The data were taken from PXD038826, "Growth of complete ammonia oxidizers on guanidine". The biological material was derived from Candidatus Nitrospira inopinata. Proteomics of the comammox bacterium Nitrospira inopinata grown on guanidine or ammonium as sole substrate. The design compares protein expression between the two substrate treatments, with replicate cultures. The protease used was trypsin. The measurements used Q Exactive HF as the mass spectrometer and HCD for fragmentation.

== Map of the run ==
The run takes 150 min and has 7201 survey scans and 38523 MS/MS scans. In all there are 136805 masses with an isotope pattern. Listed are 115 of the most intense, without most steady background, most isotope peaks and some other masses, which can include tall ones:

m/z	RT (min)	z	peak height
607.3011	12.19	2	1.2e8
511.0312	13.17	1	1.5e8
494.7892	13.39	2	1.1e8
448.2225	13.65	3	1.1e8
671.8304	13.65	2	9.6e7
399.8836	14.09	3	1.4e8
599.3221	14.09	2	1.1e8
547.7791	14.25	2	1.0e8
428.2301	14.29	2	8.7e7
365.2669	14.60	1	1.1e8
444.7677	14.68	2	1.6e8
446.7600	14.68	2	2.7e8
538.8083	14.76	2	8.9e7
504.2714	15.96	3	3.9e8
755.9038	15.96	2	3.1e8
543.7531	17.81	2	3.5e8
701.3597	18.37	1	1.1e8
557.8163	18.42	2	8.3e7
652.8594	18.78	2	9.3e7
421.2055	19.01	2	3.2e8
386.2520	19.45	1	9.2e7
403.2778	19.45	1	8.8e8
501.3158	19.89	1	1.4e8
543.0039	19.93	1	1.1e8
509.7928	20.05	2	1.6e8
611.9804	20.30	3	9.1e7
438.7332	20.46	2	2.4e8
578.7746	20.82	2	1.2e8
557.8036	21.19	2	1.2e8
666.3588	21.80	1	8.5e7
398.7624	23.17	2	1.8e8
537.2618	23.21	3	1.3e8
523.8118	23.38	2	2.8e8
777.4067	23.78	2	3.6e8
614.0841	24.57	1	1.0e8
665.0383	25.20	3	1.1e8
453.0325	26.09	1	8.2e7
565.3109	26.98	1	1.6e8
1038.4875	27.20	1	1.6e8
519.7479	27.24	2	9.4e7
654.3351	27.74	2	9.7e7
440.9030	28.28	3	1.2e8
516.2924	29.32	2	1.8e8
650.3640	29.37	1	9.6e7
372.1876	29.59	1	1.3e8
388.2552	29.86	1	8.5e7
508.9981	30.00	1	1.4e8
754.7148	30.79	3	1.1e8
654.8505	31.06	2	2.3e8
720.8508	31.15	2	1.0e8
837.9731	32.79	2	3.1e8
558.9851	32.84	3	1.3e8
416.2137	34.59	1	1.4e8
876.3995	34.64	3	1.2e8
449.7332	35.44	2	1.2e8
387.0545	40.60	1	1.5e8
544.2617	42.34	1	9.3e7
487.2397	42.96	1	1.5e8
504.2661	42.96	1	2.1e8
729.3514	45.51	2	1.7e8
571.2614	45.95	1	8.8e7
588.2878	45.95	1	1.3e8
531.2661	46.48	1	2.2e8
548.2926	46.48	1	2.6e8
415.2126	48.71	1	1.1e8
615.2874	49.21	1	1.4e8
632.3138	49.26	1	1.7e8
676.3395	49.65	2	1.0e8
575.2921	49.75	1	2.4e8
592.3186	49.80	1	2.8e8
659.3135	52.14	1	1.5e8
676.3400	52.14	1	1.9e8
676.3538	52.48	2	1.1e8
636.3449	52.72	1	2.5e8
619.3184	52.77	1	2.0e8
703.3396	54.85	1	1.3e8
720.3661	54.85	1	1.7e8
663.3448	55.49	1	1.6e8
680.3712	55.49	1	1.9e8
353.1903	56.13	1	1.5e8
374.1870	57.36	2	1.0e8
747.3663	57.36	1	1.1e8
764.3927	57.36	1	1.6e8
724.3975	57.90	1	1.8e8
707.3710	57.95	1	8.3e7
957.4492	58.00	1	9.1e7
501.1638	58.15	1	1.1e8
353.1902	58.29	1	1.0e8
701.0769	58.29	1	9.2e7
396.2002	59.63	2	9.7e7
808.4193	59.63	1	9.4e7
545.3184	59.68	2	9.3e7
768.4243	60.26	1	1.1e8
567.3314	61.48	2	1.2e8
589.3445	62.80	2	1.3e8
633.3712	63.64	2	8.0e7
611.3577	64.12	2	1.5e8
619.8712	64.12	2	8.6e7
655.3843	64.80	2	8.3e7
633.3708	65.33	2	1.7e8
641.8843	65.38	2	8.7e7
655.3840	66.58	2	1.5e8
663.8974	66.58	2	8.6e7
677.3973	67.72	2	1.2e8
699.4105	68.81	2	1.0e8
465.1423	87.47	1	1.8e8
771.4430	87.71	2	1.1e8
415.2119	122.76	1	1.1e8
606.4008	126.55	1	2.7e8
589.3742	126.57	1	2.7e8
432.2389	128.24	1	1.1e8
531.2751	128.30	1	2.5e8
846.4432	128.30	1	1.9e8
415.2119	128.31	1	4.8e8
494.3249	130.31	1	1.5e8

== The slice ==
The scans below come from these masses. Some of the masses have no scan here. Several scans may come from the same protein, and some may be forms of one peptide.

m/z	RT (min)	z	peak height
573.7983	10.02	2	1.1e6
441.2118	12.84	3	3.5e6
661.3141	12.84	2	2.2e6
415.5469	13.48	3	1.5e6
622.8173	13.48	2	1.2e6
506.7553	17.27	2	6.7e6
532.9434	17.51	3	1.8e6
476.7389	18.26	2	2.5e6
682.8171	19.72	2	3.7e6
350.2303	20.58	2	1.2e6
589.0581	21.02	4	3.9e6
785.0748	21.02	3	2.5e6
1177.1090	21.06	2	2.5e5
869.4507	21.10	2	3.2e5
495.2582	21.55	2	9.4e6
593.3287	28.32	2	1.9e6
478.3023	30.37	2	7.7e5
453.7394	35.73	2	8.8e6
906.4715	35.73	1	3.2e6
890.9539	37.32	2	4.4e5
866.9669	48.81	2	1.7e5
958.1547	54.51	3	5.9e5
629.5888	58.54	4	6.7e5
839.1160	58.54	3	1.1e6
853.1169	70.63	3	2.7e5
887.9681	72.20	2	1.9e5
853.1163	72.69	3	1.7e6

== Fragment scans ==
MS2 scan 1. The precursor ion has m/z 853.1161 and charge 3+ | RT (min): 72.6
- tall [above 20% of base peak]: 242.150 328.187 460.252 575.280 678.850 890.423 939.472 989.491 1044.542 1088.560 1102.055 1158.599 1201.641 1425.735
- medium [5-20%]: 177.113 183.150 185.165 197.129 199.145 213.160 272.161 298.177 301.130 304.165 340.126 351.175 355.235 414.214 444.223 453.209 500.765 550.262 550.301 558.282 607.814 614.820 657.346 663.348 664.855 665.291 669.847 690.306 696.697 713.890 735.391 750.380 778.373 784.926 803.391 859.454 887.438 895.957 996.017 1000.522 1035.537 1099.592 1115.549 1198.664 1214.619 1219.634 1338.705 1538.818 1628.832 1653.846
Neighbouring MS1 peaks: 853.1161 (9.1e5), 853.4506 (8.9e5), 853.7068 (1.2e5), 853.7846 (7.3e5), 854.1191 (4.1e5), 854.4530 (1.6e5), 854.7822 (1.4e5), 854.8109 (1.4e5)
Candidate peptides:
1. (+43.01)-VVLDPISHDISHLVVSLDDGVER [more likely than not, 70%]
From: Putative Quinol-cytochrome c reductase, FeS subunit, modulated with PRC-barrel (Modular protein) (NITINOP_1591, A0A0S4KVP6, Candidatus Nitrospira), if the peptide is right
Peak annotations: 1044.542 is y19 2+ | 989.491 is y9 | 242.150 is b2 | 1088.560 is y10 | 890.423 is y8 | 460.252 is y4 | 1201.641 is y11 | 575.280 is y5 | 328.187 is int. VLD | 939.472 is y17 2+ | 1102.055 is y20 2+ | 1158.599 is y21 2+ | 1425.735 is y13 | 678.850 is b12 2+ | 690.306 is y6 | 803.391 is y7 | 895.957 is y16 2+ | 1338.705 is y12 | 1219.634 is b11 | 735.391 is b13 2+ | 550.262 is int. PISHD | 355.235 is b3 | 887.438 is y16-NH3 2+ | 1538.818 is y14 | 199.145 is int. VV | 1653.846 is y15 | 1035.537 is y19-H2O 2+ | 663.348 is int. PISHDI | 304.165 is y2 | 213.160 is int. VL | 185.165 is int. VL-CO | 784.926 is b14 2+ | 453.209 is int. ISHD | 340.126 is int. SHD | 996.017 is y18 2+ | 298.177 is int. PIS

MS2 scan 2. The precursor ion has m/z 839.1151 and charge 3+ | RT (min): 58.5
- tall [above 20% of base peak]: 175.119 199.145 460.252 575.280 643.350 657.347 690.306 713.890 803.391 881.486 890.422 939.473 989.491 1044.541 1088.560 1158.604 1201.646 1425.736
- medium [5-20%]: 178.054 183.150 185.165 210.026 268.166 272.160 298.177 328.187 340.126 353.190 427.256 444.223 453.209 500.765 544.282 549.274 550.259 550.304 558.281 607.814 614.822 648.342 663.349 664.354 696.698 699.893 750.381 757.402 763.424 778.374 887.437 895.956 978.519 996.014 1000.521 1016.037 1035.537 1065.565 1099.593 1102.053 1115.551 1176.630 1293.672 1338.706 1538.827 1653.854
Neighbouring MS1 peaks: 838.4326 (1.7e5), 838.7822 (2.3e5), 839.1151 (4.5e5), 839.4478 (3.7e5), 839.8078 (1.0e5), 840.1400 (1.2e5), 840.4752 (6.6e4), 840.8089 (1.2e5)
Candidate peptides:
1. VVLDPISHDISHLVVSLDDGVER isolated at M+1 [almost certain, 99%]
From: Putative Quinol-cytochrome c reductase, FeS subunit, modulated with PRC-barrel (Modular protein) (NITINOP_1591, A0A0S4KVP6, Candidatus Nitrospira)
Peak annotations: 989.491 is y9 | 199.145 is b2 | 890.422 is y8 | 1088.560 is y10 | 1044.541 is y19 2+ | 460.252 is y4 | 575.280 is y5 | 1201.646 is y11 | 939.473 is y17 2+ | 1158.604 is y21 2+ | 657.347 is b12 2+ | 713.890 is b13 2+ | 175.119 is y1 | 1425.736 is y13 | 690.306 is y6 | 803.391 is y7 | 1102.053 is y20 2+ | 1338.706 is y12 | 1176.630 is b11 | 550.259 is int. PISHD | 895.956 is y16 2+ | 427.256 is b4 | 648.342 is b12-H2O 2+ | 664.354 is int. PISHDI 13C | 663.349 is int. PISHDI | 328.187 is int. VLD | 887.437 is y16-NH3 2+ | 763.424 is b14 2+ | 1035.537 is y19-H2O 2+ | 1538.827 is y14 | 1653.854 is y15 | 453.209 is int. ISHD | 340.126 is int. SHD | 996.014 is y18 2+ | 298.177 is int. PIS

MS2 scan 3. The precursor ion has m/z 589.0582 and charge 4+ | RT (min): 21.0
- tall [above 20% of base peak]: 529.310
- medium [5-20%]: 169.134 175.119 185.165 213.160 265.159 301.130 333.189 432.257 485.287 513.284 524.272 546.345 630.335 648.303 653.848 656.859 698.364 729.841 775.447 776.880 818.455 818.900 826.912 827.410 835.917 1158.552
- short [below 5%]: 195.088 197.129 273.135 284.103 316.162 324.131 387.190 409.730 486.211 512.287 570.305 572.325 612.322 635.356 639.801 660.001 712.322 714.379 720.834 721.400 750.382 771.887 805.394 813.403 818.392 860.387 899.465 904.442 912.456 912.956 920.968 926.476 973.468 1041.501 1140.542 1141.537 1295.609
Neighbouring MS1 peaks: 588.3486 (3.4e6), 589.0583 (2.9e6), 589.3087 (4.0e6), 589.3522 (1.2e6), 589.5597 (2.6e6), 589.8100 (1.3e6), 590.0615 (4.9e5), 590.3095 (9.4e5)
Candidate peptides:
1. LVYHGQLDDSRPGNTK(+43.01)PVTGR [highly likely, 90%]
From: Thioredoxin domain-containing protein (NITINOP_3318, A0A0S4L2K8, Candidatus Nitrospira)
Peak annotations: 529.310 is y5 | 827.410 is b15 2+ | 333.189 is y3 | 185.165 is a2 | 265.159 is y5 2+ | 301.130 is int. YH | 432.257 is y4 | 776.880 is b14 2+ | 169.134 is int. PV-CO | 175.119 is y1 | 818.900 is b15-H2O 2+ 13C | 698.364 is b6 | 213.160 is b2 | 513.284 is b4 | 656.859 is y12 2+ | 485.287 is a4 | 818.392 is b15-H2O 2+ | 1041.501 is b9 | 273.135 is int. YH-CO | 920.968 is y17 2+ | 912.956 is b16 2+ | 316.162 is y3-NH3 | 512.287 is y5-NH3 | 660.001 is y18 3+ | 197.129 is int. PV | 714.379 is y13 2+ | 912.456 is y17-NH3 2+ | 926.476 is b8 | 771.887 is y14 2+ | 904.442 is b16-NH3 2+ | 570.305 is b5 | 195.088 is int. HG | 486.211 is int. YHGQ

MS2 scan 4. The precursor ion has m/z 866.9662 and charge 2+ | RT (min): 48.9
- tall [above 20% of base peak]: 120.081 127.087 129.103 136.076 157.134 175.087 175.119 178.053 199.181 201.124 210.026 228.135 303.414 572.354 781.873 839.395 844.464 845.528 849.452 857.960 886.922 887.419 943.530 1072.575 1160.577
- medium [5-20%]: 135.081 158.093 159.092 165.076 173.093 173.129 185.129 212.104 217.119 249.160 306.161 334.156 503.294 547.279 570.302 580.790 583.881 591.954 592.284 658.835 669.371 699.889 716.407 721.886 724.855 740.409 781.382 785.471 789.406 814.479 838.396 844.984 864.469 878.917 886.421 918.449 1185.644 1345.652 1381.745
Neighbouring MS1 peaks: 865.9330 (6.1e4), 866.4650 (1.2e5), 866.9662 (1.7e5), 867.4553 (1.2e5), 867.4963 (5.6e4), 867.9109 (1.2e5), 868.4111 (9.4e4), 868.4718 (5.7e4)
Candidate peptides:
1. FWGRIEELEGQIVR isolated at M+1 [almost certain, 99%]
From: Putative integron gene cassette protein (NITINOP_2891, A0A0S4KU25, Candidatus Nitrospira)
Peak annotations: 175.119 is y1 | 120.081 is Imm-F | 572.354 is y5 | 1072.575 is y9 | 943.530 is y8 | 1160.577 is b9 | 159.092 is Imm-W | 306.161 is a2 | 1381.745 is y12-NH3 | 1345.652 is b11 | 814.479 is y7 | 1185.644 is y10 | 699.889 is y12 2+ | 918.449 is b7 | 789.406 is b6 | 580.790 is b9 2+ | 158.093 is y1-NH3 | 334.156 is b2 | 547.279 is b4

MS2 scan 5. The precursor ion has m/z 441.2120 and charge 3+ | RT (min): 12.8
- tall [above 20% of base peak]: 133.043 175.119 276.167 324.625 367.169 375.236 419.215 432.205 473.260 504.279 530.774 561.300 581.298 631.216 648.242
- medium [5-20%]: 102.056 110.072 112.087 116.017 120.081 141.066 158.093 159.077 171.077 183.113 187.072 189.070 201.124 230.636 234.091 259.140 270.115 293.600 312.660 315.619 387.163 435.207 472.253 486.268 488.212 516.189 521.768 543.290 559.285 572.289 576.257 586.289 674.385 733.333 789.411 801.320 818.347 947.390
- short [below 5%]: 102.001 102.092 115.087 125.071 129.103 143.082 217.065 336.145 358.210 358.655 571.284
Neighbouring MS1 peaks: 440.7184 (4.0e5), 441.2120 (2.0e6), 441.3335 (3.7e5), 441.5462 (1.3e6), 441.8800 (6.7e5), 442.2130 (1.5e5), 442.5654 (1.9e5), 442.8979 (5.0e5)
Candidate peptides:
1. C(+57.02)TDRDIGEVTR [almost certain, 99%]
From: Putative Quinol-cytochrome c reductase, FeS subunit, modulated with PRC-barrel (Modular protein) (NITINOP_1591, A0A0S4KVP6, Candidatus Nitrospira)
Peak annotations: 561.300 is y5 | 581.298 is y10 2+ | 375.236 is y3 | 530.774 is y9 2+ | 648.242 is b5 | 175.119 is y1 | 324.625 is b5 2+ | 133.043 is a1 | 276.167 is y2 | 631.216 is b5-NH3 | 473.260 is y8 2+ | 504.279 is y4 | 102.056 is Imm-E | 259.140 is y2-NH3 | 187.072 is int. GE | 315.619 is b5-H2O 2+ | 572.289 is y10-H2O 2+ | 435.207 is precursor-H2O 3+ | 234.091 is a2 | 674.385 is y6 | 818.347 is b7 | 159.077 is int. GE-CO | 158.093 is y1-NH3 | 112.087 is Imm-R-NH3 | 543.290 is y5-H2O | 387.163 is int. DRD | 486.268 is y4-H2O | 488.212 is int. TDRD | 789.411 is y7 | 516.189 is b4-NH3 | 201.124 is int. VT | 183.113 is int. VT-H2O | 521.768 is y9-H2O 2+ | 947.390 is b8 | 801.320 is b7-NH3 | 358.210 is y3-NH3

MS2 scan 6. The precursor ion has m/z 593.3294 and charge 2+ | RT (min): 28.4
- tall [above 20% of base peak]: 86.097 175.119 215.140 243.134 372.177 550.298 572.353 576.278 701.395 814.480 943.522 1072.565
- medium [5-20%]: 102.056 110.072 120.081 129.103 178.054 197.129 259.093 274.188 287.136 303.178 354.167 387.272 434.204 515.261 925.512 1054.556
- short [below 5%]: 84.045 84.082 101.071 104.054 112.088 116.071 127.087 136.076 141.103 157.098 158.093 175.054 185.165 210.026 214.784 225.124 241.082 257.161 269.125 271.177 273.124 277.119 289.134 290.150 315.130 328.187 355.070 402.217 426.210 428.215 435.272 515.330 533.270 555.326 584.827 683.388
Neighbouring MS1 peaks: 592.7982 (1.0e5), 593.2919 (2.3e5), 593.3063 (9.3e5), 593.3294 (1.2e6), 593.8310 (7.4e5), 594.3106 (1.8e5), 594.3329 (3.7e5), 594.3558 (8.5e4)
Candidate peptides:
1. IEELEGQIVR [almost certain, 99%]
From: Putative integron gene cassette protein (NITINOP_2891, A0A0S4KU25, Candidatus Nitrospira)
Peak annotations: 86.097 is Imm-L/I | 215.140 is a2 | 943.522 is y8 | 243.134 is b2 | 175.119 is y1 | 572.353 is y5 | 701.395 is y6 | 814.480 is y7 | 372.177 is b3 | 1072.565 is y9 | 102.056 is Imm-E | 259.093 is int. EE | 274.188 is y2 | 925.512 is y8-H2O | 387.272 is y3 | 354.167 is b3-H2O | 1054.556 is y9-H2O | 158.093 is y1-NH3 | 225.124 is b2-H2O | 683.388 is y6-H2O | 112.088 is Imm-R-NH3 | 515.330 is y4 | 84.045 is Imm-E-H2O | 241.082 is int. EE-H2O | 315.130 is int. EGQ | 428.215 is int. LEGQ | 257.161 is y2-NH3 | 555.326 is y5-NH3 | 101.071 is Imm-Q

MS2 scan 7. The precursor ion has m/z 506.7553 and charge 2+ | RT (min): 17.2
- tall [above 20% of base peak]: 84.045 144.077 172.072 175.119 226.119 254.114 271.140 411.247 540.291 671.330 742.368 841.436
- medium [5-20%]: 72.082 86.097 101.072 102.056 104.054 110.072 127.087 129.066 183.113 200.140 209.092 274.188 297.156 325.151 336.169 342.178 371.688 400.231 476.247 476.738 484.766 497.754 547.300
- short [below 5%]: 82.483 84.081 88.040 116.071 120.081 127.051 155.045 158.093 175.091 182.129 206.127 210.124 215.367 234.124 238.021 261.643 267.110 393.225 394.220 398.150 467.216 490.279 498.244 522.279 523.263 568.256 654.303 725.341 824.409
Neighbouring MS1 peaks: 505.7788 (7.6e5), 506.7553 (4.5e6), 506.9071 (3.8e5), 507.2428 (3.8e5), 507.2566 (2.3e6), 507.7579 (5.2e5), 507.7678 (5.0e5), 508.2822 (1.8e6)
Candidate peptides:
1. (+43.01)-QVAMEHVR [highly likely, 90%]
From: Putative Quinol-cytochrome c reductase, FeS subunit, modulated with PRC-barrel (Modular protein) (NITINOP_1591, A0A0S4KVP6, Candidatus Nitrospira)
Peak annotations: 172.072 is b1 | 742.368 is y6 | 671.330 is y5 | 841.436 is y7 | 144.077 is a1 | 175.119 is y1 | 540.291 is y4 | 84.045 is Imm-E-H2O | 411.247 is y3 | 254.114 is b2-NH3 | 271.140 is b2 | 101.072 is Imm-Q | 371.688 is y6 2+ | 110.072 is Imm-H | 325.151 is b3-NH3 | 72.082 is Imm-V | 274.188 is y2 | 336.169 is y5 2+ | 342.178 is b3 | 102.056 is Imm-E | 104.054 is Imm-M | 498.244 is precursor-NH3 2+ | 654.303 is y5-NH3 | 394.220 is y3-NH3 | 522.279 is y4-H2O | 725.341 is y6-NH3 | 398.150 is int. MEH | 158.093 is y1-NH3 | 824.409 is y7-NH3 | 267.110 is int. EH | 261.643 is y4-H2O 2+ | 523.263 is y4-NH3

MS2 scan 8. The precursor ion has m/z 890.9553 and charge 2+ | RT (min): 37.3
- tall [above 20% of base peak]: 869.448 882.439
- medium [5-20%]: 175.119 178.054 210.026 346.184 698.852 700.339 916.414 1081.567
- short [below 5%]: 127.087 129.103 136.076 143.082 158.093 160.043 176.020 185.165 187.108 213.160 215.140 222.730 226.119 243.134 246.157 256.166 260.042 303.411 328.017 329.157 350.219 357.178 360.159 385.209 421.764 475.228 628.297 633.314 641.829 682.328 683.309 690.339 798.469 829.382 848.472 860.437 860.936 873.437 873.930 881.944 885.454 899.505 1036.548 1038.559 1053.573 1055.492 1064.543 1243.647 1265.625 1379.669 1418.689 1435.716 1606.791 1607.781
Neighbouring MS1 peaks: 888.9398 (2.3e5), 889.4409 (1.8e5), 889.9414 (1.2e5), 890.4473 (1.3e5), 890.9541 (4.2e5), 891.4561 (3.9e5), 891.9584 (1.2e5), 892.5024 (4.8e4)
Candidate peptides:
1. (+43.01)-VLENPLRSEPQEGNR [highly likely, 90%]
From: Putative integron gene cassette protein (NITINOP_2891, A0A0S4KU25, Candidatus Nitrospira)
Peak annotations: 882.439 is precursor-NH3 2+ | 698.852 is y12 2+ | 700.339 is y6 | 175.119 is y1 | 346.184 is y3 | 1081.567 is b9 | 916.414 is y8 | 641.829 is y11 2+ | 1064.543 is b9-NH3 | 1265.625 is y11-NH3 | 690.339 is y12-NH3 2+ | 256.166 is b2 | 143.082 is b1 | 848.472 is b7-NH3 | 1435.716 is b12 | 226.119 is int. PQ | 881.944 is precursor-H2O 2+ | 1607.781 is b14 13C | 633.314 is y11-NH3 2+ | 158.093 is y1-NH3 | 683.309 is y6-NH3 | 1606.791 is b14 | 357.178 is int. LEN | 243.134 is int. LE | 1418.689 is b12-NH3 | 1379.669 is y12-NH3 | 1055.492 is y9-NH3 | 475.228 is y4 | 215.140 is int. LE-CO | 329.157 is y3-NH3 | 385.209 is b3 | 829.382 is y7 | 682.328 is y6-H2O | 1053.573 is a9

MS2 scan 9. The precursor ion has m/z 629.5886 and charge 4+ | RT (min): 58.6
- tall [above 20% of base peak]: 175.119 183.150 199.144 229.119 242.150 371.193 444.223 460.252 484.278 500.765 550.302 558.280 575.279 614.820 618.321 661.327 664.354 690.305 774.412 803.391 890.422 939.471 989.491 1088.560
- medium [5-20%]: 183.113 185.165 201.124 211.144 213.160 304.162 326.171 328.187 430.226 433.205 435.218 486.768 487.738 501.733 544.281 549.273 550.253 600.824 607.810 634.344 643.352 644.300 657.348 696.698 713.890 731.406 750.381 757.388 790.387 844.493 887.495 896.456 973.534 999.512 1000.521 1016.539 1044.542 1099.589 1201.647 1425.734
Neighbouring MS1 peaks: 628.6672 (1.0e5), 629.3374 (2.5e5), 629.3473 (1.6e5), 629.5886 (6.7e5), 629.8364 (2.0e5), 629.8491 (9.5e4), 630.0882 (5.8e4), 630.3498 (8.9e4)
Candidate peptides:
1. VVLDPISHDISHLVVSLDDGVER isolated at M+1 [almost certain, 99%]
From: Putative Quinol-cytochrome c reductase, FeS subunit, modulated with PRC-barrel (Modular protein) (NITINOP_1591, A0A0S4KVP6, Candidatus Nitrospira)
Peak annotations: 989.491 is y9 | 890.422 is y8 | 460.252 is y4 | 199.144 is b2 | 1088.560 is y10 | 690.305 is y6 | 575.279 is y5 | 229.119 is int. LD | 175.119 is y1 | 803.391 is y7 | 939.471 is y17 2+ | 183.150 is int. PI-CO | 1044.542 is y19 2+ | 1201.647 is y11 | 304.162 is y2 | 201.124 is int. IS | 713.890 is b13 2+ | 185.165 is int. VL-CO | 696.698 is y19 3+ | 328.187 is int. VLD | 326.171 is int. LDP | 211.144 is int. PI | 657.348 is b12 2+ | 213.160 is int. VL | 183.113 is int. IS-H2O | 1425.734 is y13

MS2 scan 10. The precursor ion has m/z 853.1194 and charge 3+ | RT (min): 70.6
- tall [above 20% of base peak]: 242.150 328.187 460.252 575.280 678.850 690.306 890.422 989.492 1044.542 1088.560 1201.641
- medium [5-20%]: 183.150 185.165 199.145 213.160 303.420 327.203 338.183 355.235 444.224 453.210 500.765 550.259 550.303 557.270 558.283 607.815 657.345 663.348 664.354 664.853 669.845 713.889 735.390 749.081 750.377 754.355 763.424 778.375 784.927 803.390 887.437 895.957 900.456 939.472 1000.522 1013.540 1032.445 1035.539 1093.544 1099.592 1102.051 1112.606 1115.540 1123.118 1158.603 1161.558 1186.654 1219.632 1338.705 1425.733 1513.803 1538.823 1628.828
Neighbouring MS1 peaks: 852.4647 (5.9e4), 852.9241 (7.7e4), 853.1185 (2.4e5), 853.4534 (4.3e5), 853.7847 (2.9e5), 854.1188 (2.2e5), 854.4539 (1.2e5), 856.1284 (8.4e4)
Candidate peptides:
1. (+43.01)-VVLDPISHDISHLVVSLDDGVER [more likely than not, 80%]
From: Putative Quinol-cytochrome c reductase, FeS subunit, modulated with PRC-barrel (Modular protein) (NITINOP_1591, A0A0S4KVP6, Candidatus Nitrospira), if the peptide is right
Peak annotations: 460.252 is y4 | 242.150 is b2 | 1044.542 is y19 2+ | 989.492 is y9 | 890.422 is y8 | 575.280 is y5 | 1088.560 is y10 | 328.187 is int. VLD | 1201.641 is y11 | 678.850 is b12 2+ | 690.306 is y6 | 939.472 is y17 2+ | 1102.051 is y20 2+ | 338.183 is int. ISH | 803.390 is y7 | 1158.603 is y21 2+ | 1219.632 is b11 | 1425.733 is y13 | 735.390 is b13 2+ | 355.235 is b3 | 895.957 is y16 2+ | 887.437 is y16-NH3 2+ | 1035.539 is y19-H2O 2+ | 199.145 is int. VV | 550.259 is int. PISHD | 1338.705 is y12 | 557.270 is y5-H2O | 185.165 is int. VL-CO | 453.210 is int. ISHD | 213.160 is int. VL | 784.927 is b14 2+ | 663.348 is int. PISHDI | 1538.823 is y14 | 1093.544 is y20-NH3 2+

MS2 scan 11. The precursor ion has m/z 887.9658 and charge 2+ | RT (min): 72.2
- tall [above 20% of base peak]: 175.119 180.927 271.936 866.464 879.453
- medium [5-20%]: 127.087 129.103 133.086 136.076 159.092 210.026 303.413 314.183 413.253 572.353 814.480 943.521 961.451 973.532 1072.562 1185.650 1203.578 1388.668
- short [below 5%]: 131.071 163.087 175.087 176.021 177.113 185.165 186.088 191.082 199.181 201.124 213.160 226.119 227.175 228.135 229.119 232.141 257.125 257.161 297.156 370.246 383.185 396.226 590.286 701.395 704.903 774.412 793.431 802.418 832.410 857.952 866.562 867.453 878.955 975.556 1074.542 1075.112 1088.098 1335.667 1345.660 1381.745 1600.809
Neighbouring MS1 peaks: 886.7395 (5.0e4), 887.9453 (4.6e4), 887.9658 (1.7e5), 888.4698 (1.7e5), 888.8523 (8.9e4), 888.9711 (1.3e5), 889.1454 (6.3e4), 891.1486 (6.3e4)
Relative to scan 6, this peptide measures about 589.27 Da heavier. Shared peaks include scan 6's y1, y5, y6, y7, y8 and y9. Shifted by that mass: that scan's b2 to 832.410 (b6 here), b3 to 961.451 (b7 here).
Candidate peptides:
1. (+43.01)-FWGRIEELEGQIVR [highly likely, 85%]
From: Putative integron gene cassette protein (NITINOP_2891, A0A0S4KU25, Candidatus Nitrospira)
Peak annotations: 879.453 is precursor-NH3 2+ | 175.119 is y1 | 572.353 is y5 | 814.480 is y7 | 159.092 is Imm-W | 1185.650 is y10 | 1072.562 is y9 | 943.521 is y8 | 961.451 is b7 | 1203.578 is b9 | 1388.668 is b11 | 1381.745 is y12-NH3 | 257.161 is y2-NH3 | 832.410 is b6 | 878.955 is precursor-H2O 2+ | 1600.809 is b13 | 590.286 is b4 | 701.395 is y6 | 163.087 is a1 | 370.246 is y3-NH3 | 1074.542 is b8 | 191.082 is b1

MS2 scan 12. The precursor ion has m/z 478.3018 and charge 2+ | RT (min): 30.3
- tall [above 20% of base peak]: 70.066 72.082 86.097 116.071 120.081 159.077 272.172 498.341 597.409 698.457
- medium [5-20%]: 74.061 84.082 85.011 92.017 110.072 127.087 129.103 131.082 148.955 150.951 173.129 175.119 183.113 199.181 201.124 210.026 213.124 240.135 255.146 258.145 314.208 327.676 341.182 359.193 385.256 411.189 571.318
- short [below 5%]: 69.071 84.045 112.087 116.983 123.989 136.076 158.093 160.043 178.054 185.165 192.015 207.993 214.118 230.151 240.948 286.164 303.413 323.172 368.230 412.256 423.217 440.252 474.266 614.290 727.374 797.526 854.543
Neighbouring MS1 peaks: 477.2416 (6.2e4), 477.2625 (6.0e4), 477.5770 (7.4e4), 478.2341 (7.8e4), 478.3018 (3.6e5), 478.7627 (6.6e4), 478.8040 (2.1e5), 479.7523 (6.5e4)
Candidate peptides:
1. TGVTVIIPR [almost certain, 99%]
From: Peptidase S58 (dmpA, A0A0S4KR80, Candidatus Nitrospira)
Peak annotations: 72.082 is Imm-V | 698.457 is y6 | 86.097 is Imm-L/I | 498.341 is y4 | 597.409 is y5 | 159.077 is b2 | 70.066 is Imm-P | 272.172 is y2 | 201.124 is int. VT | 173.129 is int. VT-CO | 341.182 is b4-H2O | 258.145 is b3 | 255.146 is y2-NH3 | 385.256 is y3 | 74.061 is a1 | 175.119 is y1 | 359.193 is b4 | 314.208 is int. TVI | 131.082 is a2 | 183.113 is int. VT-H2O | 240.135 is b3-H2O | 440.252 is b5-H2O | 797.526 is y7 | 230.151 is a3 | 368.230 is y3-NH3 | 112.087 is Imm-R-NH3 | 158.093 is y1-NH3 | 854.543 is y8

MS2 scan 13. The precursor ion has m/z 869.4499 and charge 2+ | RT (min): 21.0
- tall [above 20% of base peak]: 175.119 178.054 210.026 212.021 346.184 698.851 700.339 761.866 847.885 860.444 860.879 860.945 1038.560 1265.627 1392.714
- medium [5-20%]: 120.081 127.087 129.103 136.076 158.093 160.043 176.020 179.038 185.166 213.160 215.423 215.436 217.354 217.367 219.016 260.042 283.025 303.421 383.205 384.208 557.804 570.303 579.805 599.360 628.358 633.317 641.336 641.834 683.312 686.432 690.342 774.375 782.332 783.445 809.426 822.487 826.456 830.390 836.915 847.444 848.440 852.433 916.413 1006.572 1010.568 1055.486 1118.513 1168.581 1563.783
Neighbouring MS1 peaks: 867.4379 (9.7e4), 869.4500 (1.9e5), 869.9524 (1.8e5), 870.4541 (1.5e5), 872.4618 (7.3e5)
Compared with scan 8, this peptide measures about 43.01 Da lighter. Recurring here: that scan's y1, y3, y6, y8, y11 2+ and y12 2+. Moved by the same mass: scan 8's b2 to 213.160, b9 to 1038.560, b12 to 1392.714, b14 to 1563.783.
Candidate peptides:
1. VLENPLRSEPQEGNR [almost certain, 99%]
From: Putative integron gene cassette protein (NITINOP_2891, A0A0S4KU25, Candidatus Nitrospira)
Peak annotations: 698.851 is y12 2+ | 175.119 is y1 | 700.339 is y6 | 1038.560 is b9 | 860.945 is precursor-H2O 2+ 13C | 346.184 is y3 | 1392.714 is b12 | 860.444 is precursor-H2O 2+ | 1265.627 is y11-NH3 | 213.160 is b2 | 690.342 is y12-NH3 2+ | 185.166 is a2 | 916.413 is y8 | 641.834 is y11 2+ | 633.317 is y11-NH3 2+ | 1563.783 is b14 | 1010.568 is a9 | 683.312 is y6-NH3 | 1055.486 is y9-NH3 | 822.487 is b7 | 158.093 is y1-NH3 | 1168.581 is y10-NH3

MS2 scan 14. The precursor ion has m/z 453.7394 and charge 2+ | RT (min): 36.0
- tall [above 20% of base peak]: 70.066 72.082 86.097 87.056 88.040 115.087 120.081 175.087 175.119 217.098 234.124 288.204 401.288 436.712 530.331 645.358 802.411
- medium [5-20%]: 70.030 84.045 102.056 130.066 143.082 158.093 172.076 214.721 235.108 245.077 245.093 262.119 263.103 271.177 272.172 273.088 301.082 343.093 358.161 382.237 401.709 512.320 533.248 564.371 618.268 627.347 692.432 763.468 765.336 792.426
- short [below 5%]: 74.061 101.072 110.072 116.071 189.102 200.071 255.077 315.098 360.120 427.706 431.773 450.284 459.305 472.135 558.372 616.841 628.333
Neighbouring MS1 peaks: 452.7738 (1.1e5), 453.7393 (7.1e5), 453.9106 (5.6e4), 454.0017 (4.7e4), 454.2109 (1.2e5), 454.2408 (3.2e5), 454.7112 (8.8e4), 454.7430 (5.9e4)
Candidate peptides:
1. NFDELLR [almost certain, 99%]
From: Putative Peroxiredoxin (NITINOP_2922, A0A0S4KZ89, Candidatus Nitrospira)
Peak annotations: 120.081 is Imm-F | 645.358 is y5 | 234.124 is a2 | 530.331 is y4 | 175.119 is y1 | 88.040 is Imm-D | 401.288 is y3 | 288.204 is y2 | 87.056 is a1 | 86.097 is Imm-L/I | 512.320 is y4-H2O | 235.108 is int. FD-CO | 271.177 is y2-NH3 | 792.426 is y6 | 245.093 is b2-NH3 | 102.056 is Imm-E | 262.119 is b2 | 245.077 is int. DE | 358.161 is int. DEL | 627.347 is y5-H2O | 158.093 is y1-NH3 | 263.103 is int. FD | 84.045 is Imm-E-H2O | 360.120 is b3-NH3 | 628.333 is y5-NH3

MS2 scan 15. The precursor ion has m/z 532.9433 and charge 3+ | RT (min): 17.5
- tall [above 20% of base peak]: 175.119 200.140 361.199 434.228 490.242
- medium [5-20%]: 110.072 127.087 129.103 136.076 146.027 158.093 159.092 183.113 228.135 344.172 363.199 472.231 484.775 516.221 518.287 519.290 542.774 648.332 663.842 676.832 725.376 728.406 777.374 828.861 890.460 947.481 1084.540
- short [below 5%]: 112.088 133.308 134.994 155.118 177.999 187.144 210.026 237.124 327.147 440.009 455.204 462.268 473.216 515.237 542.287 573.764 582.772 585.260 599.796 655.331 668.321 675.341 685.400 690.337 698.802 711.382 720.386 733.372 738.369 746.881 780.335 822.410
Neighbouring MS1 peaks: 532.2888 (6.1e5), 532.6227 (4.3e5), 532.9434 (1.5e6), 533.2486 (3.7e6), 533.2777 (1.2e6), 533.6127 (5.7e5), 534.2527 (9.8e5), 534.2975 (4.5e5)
Candidate peptides:
1. (+43.01)-NLKNHGLEEGVSTR [more likely than not, 70%]
2. NLK(+43.01)NHGLEEGVSTR [less likely, 20%]
Too few site-determining ions to place the modification firmly.
From: Protein NorQ (norQ, A0A0S4KS02, Candidatus Nitrospira)
Peak annotations (best match): 175.119 is y1 | 519.290 is y5 | 947.481 is y9 | 363.199 is y3 | 648.332 is y6 | 542.774 is y10 2+ | 777.374 is y7 | 158.093 is y1-NH3 | 663.842 is y12 2+ | 110.072 is Imm-H | 890.460 is y8 | 1084.540 is y10 | 655.331 is y12-NH3 2+ | 462.268 is y4 | 599.796 is y11 2+ | 720.386 is y13 2+ | 690.337 is b6-NH3 | 112.088 is Imm-R-NH3 | 711.382 is y13-H2O 2+

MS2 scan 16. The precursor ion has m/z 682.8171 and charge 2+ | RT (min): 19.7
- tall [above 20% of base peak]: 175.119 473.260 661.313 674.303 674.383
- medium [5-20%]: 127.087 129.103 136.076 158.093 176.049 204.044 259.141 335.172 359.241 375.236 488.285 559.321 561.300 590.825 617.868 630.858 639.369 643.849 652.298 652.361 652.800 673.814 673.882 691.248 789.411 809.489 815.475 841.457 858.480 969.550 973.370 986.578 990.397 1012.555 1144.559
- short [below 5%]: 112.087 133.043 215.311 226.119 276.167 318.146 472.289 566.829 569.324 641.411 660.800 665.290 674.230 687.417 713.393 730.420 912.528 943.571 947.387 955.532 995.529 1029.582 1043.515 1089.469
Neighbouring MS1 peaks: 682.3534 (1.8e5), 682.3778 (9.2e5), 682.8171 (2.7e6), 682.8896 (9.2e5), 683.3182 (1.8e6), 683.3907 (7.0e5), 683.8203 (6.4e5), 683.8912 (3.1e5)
Compared with scan 5, this peptide measures about 43.01 Da heavier. The peaks in common include that scan's y1, y2, y3, y5, y6, y7 and y8 2+. Shifted by that mass: scan 5's b5 to 691.248, b8 to 990.397.
Candidate peptides:
1. (+43.01)-C(+57.02)TDRDIGEVTR [highly likely, 90%]
From: Putative Quinol-cytochrome c reductase, FeS subunit, modulated with PRC-barrel (Modular protein) (NITINOP_1591, A0A0S4KVP6, Candidatus Nitrospira)
Peak annotations: 674.303 is precursor-NH3 2+ | 175.119 is y1 | 473.260 is y8 2+ | 674.383 is y6 | 561.300 is y5 | 375.236 is y3 | 990.397 is b8 | 691.248 is b5 | 789.411 is y7 | 259.141 is y2-NH3 | 158.093 is y1-NH3 | 204.044 is b1 | 1144.559 is y10-NH3 | 673.814 is precursor-H2O 2+ | 973.370 is b8-NH3 | 176.049 is a1 | 133.043 is Imm-C(cam) | 1089.469 is b9 | 112.087 is Imm-R-NH3 | 1043.515 is y9-NH3 | 276.167 is y2

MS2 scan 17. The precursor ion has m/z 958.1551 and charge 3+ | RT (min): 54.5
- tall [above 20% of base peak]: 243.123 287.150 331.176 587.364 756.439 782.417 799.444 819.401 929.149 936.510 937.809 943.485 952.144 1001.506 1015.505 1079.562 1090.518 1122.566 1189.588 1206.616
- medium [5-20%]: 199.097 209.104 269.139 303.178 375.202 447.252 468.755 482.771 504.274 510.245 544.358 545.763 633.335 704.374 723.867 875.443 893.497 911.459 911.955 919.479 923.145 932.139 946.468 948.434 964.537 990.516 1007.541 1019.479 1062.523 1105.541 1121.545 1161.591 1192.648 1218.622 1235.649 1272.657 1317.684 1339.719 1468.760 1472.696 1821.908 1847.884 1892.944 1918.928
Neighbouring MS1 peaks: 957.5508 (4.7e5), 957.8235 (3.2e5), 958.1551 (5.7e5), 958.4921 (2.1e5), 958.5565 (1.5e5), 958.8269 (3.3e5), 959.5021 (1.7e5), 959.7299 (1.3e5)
Candidate peptides:
1. WRQHKTLGEVFLCPCHLSIYDAAGK [about even, 40%]
From: Putative Quinol-cytochrome c reductase, FeS subunit, modulated with PRC-barrel (Modular protein) (NITINOP_1591, A0A0S4KVP6, Candidatus Nitrospira), if the peptide is right
Peak annotations: 952.144 is precursor-H2O 3+ | 1007.541 is b8 | 919.479 is y9-H2O | 990.516 is b8-NH3 | 1218.622 is b10-NH3 | 504.274 is b8 2+ | 1472.696 is y14-H2O | 1235.649 is b10

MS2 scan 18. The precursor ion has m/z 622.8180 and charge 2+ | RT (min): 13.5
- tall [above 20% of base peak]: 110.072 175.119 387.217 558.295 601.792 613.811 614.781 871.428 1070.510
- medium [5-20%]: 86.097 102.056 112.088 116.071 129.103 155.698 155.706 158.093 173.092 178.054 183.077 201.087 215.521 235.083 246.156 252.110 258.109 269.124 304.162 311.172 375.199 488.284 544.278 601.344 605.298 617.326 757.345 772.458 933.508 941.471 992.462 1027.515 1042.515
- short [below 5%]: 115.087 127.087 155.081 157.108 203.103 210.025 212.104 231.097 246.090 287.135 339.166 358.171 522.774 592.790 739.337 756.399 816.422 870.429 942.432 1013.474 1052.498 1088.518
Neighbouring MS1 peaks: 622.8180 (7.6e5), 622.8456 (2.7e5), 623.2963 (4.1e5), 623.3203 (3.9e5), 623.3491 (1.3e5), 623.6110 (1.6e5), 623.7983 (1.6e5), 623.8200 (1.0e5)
Candidate peptides:
1. EAGVDREIAER [almost certain, 99%]
From: Protein NorQ (norQ, A0A0S4KS02, Candidatus Nitrospira)
Peak annotations: 613.811 is precursor-H2O 2+ | 175.119 is y1 | 387.217 is y6 2+ | 558.295 is y10 2+ | 1070.510 is b10 | 871.428 is y7-NH3 | 304.162 is y2 | 173.092 is a2 | 488.284 is y4 | 112.088 is Imm-R-NH3 | 158.093 is y1-NH3 | 941.471 is b9 | 617.326 is y5 | 375.199 is y3 | 1027.515 is y9-NH3 | 183.077 is b2-H2O | 102.056 is a1 | 1042.515 is a10 | 201.087 is b2 | 757.345 is b7 | 258.109 is b3 | 86.097 is Imm-L/I | 287.135 is y2-NH3 | 870.429 is b8 | 522.774 is y9 2+ | 358.171 is y3-NH3 | 756.399 is y6-NH3 | 1052.498 is b10-H2O | 339.166 is b4-H2O | 157.108 is y1-H2O | 739.337 is b7-H2O

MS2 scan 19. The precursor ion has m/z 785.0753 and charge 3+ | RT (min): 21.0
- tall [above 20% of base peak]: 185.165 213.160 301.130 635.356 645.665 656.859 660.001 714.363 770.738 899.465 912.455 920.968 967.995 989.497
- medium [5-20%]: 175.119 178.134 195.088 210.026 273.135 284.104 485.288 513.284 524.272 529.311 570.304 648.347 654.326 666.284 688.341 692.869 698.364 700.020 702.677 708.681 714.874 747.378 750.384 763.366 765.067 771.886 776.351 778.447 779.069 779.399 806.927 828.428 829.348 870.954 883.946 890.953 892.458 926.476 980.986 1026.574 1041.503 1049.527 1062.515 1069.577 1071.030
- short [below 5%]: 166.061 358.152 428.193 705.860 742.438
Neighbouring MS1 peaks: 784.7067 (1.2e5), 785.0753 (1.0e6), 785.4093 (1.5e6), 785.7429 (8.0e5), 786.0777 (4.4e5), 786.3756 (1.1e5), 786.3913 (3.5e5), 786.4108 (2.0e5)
Same neutral mass as scan 3, at another charge and at about the same time. Recurring here: that scan's b8, b9, y1, y5, y12 2+, y14 2+, y17 2+ and y18 3+.
Candidate peptides:
1. LVYHGQLDDSRPGNTK(+43.01)PVTGR [about even, 60%]
From: Thioredoxin domain-containing protein (NITINOP_3318, A0A0S4L2K8, Candidatus Nitrospira), if the peptide is right
Peak annotations: 920.968 is y17 2+ | 656.859 is y12 2+ | 660.001 is y18 3+ | 301.130 is int. YH | 912.455 is y17-NH3 2+ | 185.165 is a2 | 989.497 is y18 2+ | 213.160 is b2 | 779.399 is precursor-NH3 3+ | 1071.030 is y19 2+ | 828.428 is y15 2+ | 273.135 is int. YH-CO | 1041.503 is b9 | 485.288 is a4 | 892.458 is y16 2+ | 513.284 is b4 | 529.311 is y5 | 648.347 is y12-NH3 2+ | 771.886 is y14 2+ | 1069.577 is y10 | 980.986 is y18-NH3 2+ | 195.088 is int. HG | 763.366 is y14-NH3 2+ | 175.119 is y1 | 883.946 is y16-NH3 2+ | 747.378 is y20 3+ | 698.364 is b6 | 1062.515 is y19-NH3 2+ | 570.304 is b5 | 779.069 is precursor-H2O 3+ | 926.476 is b8 | 358.152 is int. YHG | 705.860 is y13-NH3 2+

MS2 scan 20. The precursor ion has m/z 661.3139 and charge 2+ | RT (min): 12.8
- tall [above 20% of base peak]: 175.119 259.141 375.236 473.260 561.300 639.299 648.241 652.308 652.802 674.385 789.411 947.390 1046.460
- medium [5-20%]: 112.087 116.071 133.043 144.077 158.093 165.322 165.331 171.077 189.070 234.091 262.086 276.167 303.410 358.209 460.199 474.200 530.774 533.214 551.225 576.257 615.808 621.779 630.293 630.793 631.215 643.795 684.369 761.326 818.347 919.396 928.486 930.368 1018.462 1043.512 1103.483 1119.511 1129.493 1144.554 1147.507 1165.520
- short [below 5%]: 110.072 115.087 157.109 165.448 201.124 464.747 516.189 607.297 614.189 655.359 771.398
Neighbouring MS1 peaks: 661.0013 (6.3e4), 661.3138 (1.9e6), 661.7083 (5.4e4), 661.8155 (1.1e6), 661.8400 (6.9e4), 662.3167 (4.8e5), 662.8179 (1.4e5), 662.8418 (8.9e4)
Same neutral mass as scan 5, at another charge and at about the same time. Recurring here: that scan's y1, y2, y3, y5, y6, y7, y8 2+ and y9 2+.
Candidate peptides:
1. C(+57.02)TDRDIGEVTR [almost certain, 99%]
From: Putative Quinol-cytochrome c reductase, FeS subunit, modulated with PRC-barrel (Modular protein) (NITINOP_1591, A0A0S4KVP6, Candidatus Nitrospira)
Peak annotations: 473.260 is y8 2+ | 175.119 is y1 | 652.802 is precursor-NH3 2+ | 947.390 is b8 | 674.385 is y6 | 652.308 is precursor-H2O 2+ | 648.241 is b5 | 375.236 is y3 | 561.300 is y5 | 259.141 is y2-NH3 | 789.411 is y7 | 1046.460 is b9 | 1043.512 is y9-NH3 | 133.043 is a1 | 1147.507 is b10 | 158.093 is y1-NH3 | 234.091 is a2 | 474.200 is b8 2+ | 112.087 is Imm-R-NH3 | 262.086 is b2 | 1119.511 is a10 | 276.167 is y2 | 919.396 is a8 | 631.215 is b5-NH3 | 533.214 is b4 | 818.347 is b7 | 1018.462 is a9 | 928.486 is y8-NH3 | 761.326 is b6 | 930.368 is b8-NH3 | 1129.493 is b10-H2O | 1144.554 is y10-NH3 | 530.774 is y9 2+ | 358.209 is y3-NH3 | 771.398 is y7-H2O | 157.109 is y1-H2O | 464.747 is y8-NH3 2+ | 516.189 is b4-NH3 | 201.124 is int. VT

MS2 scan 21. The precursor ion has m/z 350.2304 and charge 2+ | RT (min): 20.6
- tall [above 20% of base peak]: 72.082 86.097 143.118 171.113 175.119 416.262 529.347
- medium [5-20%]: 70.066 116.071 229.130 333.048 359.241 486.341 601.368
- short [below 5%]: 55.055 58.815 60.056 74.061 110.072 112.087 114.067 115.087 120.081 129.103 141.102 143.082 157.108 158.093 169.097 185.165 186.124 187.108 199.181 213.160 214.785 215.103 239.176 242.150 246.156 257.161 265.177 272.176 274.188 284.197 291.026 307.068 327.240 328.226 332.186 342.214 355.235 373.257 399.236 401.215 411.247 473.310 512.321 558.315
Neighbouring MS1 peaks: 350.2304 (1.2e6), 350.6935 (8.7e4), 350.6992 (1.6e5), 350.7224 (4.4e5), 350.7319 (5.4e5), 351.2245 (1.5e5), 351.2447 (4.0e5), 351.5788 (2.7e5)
Candidate peptides:
1. AVLGLAR [almost certain, 98%]
From: Peptidase S58 (dmpA, A0A0S4KR80, Candidatus Nitrospira)
Peak annotations: 143.118 is a2 | 529.347 is y5 | 72.082 is Imm-V | 86.097 is Imm-L/I | 416.262 is y4 | 171.113 is b2 | 175.119 is y1 | 229.130 is y2-NH3 | 359.241 is y3 | 284.197 is b3 | 185.165 is int. VL-CO | 265.177 is y5 2+ | 158.093 is y1-NH3 | 246.156 is y2 | 512.321 is y5-NH3 | 399.236 is y4-NH3 | 242.150 is int. GLA | 342.214 is y3-NH3 | 112.087 is Imm-R-NH3 | 213.160 is int. VL | 355.235 is int. LGLA | 157.108 is y1-H2O

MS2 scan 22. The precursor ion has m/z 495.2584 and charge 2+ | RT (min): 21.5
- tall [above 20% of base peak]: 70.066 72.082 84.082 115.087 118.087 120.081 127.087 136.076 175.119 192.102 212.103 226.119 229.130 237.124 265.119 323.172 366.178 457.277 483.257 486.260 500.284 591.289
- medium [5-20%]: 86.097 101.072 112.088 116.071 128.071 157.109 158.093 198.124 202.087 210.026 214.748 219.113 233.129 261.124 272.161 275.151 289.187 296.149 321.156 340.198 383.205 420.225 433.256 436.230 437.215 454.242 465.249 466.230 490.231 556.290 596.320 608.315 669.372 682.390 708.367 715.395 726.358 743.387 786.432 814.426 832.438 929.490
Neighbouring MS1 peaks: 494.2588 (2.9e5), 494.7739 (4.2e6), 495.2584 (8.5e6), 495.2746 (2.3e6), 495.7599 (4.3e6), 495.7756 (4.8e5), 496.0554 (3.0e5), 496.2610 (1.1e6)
Candidate peptides:
1. YTPQPNK(+43.01)V [highly likely, 90%]
From: Putative Peroxiredoxin (NITINOP_2922, A0A0S4KZ89, Candidatus Nitrospira)
Peak annotations: 237.124 is a2 | 70.066 is Imm-P | 136.076 is Imm-Y | 72.082 is Imm-V | 118.087 is y1 | 265.119 is b2 | 483.257 is y4-NH3 | 500.284 is y4 | 323.172 is int. PQP | 272.161 is y2-NH3 | 383.205 is int. PNK(+43.01) | 437.215 is int. PQPN | 490.231 is b4 | 101.072 is Imm-Q | 608.315 is int. PQPNK(+43.01) | 708.367 is y6-NH3 | 289.187 is y2

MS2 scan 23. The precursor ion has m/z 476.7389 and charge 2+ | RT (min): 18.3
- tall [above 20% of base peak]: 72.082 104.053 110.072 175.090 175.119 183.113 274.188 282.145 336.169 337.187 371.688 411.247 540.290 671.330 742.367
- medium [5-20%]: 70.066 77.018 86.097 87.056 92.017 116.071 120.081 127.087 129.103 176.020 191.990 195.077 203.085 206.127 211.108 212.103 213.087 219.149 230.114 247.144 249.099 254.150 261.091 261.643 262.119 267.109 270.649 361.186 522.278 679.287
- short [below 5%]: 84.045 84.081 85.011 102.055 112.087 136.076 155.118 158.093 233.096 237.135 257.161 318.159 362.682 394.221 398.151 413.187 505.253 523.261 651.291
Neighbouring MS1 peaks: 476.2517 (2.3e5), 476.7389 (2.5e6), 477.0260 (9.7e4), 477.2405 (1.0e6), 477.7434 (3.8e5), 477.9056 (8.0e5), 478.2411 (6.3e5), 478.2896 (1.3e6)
Against scan 7, the neutral mass is about 60.03 Da lighter. The peaks in common include that scan's y1, y2, y3, y4, y5, y5 2+, y6 and y6 2+. Shifted by that mass: that scan's b2 to 211.108, b3 to 282.145.
Candidate peptides:
1. (-17.03)-QVAMEHVR [almost certain, 99%]
From: Putative Quinol-cytochrome c reductase, FeS subunit, modulated with PRC-barrel (Modular protein) (NITINOP_1591, A0A0S4KVP6, Candidatus Nitrospira)
Peak annotations: 540.290 is y4 | 411.247 is y3 | 183.113 is a2 | 175.119 is y1 | 104.053 is Imm-M | 371.688 is y6 2+ | 671.330 is y5 | 274.188 is y2 | 336.169 is y5 2+ | 282.145 is b3 | 742.367 is y6 | 72.082 is Imm-V | 110.072 is Imm-H | 175.090 is int. AM-CO | 522.278 is y4-H2O | 261.643 is y4-H2O 2+ | 203.085 is int. AM | 211.108 is b2 | 270.649 is y4 2+ | 261.091 is int. ME | 679.287 is b6 | 254.150 is a3 | 267.109 is int. EH | 249.099 is int. EH-H2O | 233.096 is int. ME-CO | 84.045 is a1 | 112.087 is Imm-R-NH3 | 394.221 is y3-NH3 | 413.187 is b4 | 102.055 is Imm-E | 237.135 is int. HV | 362.682 is y6-H2O 2+ | 158.093 is y1-NH3 | 651.291 is a6 | 257.161 is y2-NH3 | 523.261 is y4-NH3 | 398.151 is int. MEH

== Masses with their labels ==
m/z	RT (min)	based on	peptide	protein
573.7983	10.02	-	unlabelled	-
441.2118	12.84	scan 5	C(+57.02)TDRDIGEVTR	Putative Quinol-cytochrome c reductase, FeS subunit, modulated with PRC-barrel (Modular protein) (A0A0S4KVP6)
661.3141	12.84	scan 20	C(+57.02)TDRDIGEVTR	Putative Quinol-cytochrome c reductase, FeS subunit, modulated with PRC-barrel (Modular protein) (A0A0S4KVP6)
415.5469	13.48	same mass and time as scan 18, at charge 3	EAGVDREIAER	norQ
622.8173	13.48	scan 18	EAGVDREIAER	norQ
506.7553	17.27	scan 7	(+43.01)-QVAMEHVR	Putative Quinol-cytochrome c reductase, FeS subunit, modulated with PRC-barrel (Modular protein) (A0A0S4KVP6)
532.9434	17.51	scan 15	(+43.01)-NLKNHGLEEGVSTR (site uncertain)	norQ
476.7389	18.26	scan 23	(-17.03)-QVAMEHVR	Putative Quinol-cytochrome c reductase, FeS subunit, modulated with PRC-barrel (Modular protein) (A0A0S4KVP6)
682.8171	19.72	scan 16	(+43.01)-C(+57.02)TDRDIGEVTR	Putative Quinol-cytochrome c reductase, FeS subunit, modulated with PRC-barrel (Modular protein) (A0A0S4KVP6)
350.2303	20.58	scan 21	AVLGLAR	dmpA
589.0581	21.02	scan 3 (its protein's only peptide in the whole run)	LVYHGQLDDSRPGNTK(+43.01)PVTGR	Thioredoxin domain-containing protein (A0A0S4L2K8) (rests on one peptide)
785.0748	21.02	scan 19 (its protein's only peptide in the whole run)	LVYHGQLDDSRPGNTK(+43.01)PVTGR (uncertain)	Thioredoxin domain-containing protein (A0A0S4L2K8), if the peptide is right (rests on one peptide)
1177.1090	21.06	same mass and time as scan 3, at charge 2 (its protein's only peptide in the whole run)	LVYHGQLDDSRPGNTK(+43.01)PVTGR	Thioredoxin domain-containing protein (A0A0S4L2K8) (rests on one peptide)
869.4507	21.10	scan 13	VLENPLRSEPQEGNR	Putative integron gene cassette protein (A0A0S4KU25)
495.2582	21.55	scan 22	YTPQPNK(+43.01)V	Putative Peroxiredoxin (A0A0S4KZ89)
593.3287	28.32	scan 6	IEELEGQIVR	Putative integron gene cassette protein (A0A0S4KU25)
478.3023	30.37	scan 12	TGVTVIIPR	dmpA
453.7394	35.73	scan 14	NFDELLR	Putative Peroxiredoxin (A0A0S4KZ89)
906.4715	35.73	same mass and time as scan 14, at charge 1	NFDELLR	Putative Peroxiredoxin (A0A0S4KZ89)
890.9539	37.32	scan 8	(+43.01)-VLENPLRSEPQEGNR	Putative integron gene cassette protein (A0A0S4KU25)
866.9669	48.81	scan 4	FWGRIEELEGQIVR isolated at M+1	Putative integron gene cassette protein (A0A0S4KU25)
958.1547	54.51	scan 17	WRQHKTLGEVFLCPCHLSIYDAAGK (only a guess)	Putative Quinol-cytochrome c reductase, FeS subunit, modulated with PRC-barrel (Modular protein) (A0A0S4KVP6), if the peptide is right
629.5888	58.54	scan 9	VVLDPISHDISHLVVSLDDGVER isolated at M+1	Putative Quinol-cytochrome c reductase, FeS subunit, modulated with PRC-barrel (Modular protein) (A0A0S4KVP6)
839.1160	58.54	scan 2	VVLDPISHDISHLVVSLDDGVER isolated at M+1	Putative Quinol-cytochrome c reductase, FeS subunit, modulated with PRC-barrel (Modular protein) (A0A0S4KVP6)
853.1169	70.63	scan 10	(+43.01)-VVLDPISHDISHLVVSLDDGVER (uncertain)	Putative Quinol-cytochrome c reductase, FeS subunit, modulated with PRC-barrel (Modular protein) (A0A0S4KVP6), if the peptide is right
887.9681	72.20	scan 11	(+43.01)-FWGRIEELEGQIVR	Putative integron gene cassette protein (A0A0S4KU25)
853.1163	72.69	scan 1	(+43.01)-VVLDPISHDISHLVVSLDDGVER (uncertain)	Putative Quinol-cytochrome c reductase, FeS subunit, modulated with PRC-barrel (Modular protein) (A0A0S4KVP6), if the peptide is right

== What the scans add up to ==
- Scans 2, 5, 7, 9, 16, 20 and 23: 3 peptides of Putative Quinol-cytochrome c reductase, FeS subunit, modulated with PRC-barrel (Modular protein) (NITINOP_1591, A0A0S4KVP6, Candidatus Nitrospira). These scans cover residues 12-53 of its 311 residues. Scans 1, 10 and 17 may belong here too.
- Scans 4, 6, 8, 11 and 13: 3 peptides of Putative integron gene cassette protein (NITINOP_2891, A0A0S4KU25, Candidatus Nitrospira). These scans cover residues 29-43 and 46-59 of its 80 residues.
- Scans 12 and 21: 2 peptides of Peptidase S58 (dmpA, A0A0S4KR80, Candidatus Nitrospira). These scans cover residues 94-102 and 311-317 of its 409 residues.
- Scans 14 and 22: 2 peptides of Putative Peroxiredoxin (NITINOP_2922, A0A0S4KZ89, Candidatus Nitrospira). These scans cover residues 146-152 and 205-212 of its 212 residues.
- Scans 15 and 18: 2 peptides of Protein NorQ (norQ, A0A0S4KS02, Candidatus Nitrospira). These scans cover residues 193-203 and 213-226 of its 271 residues.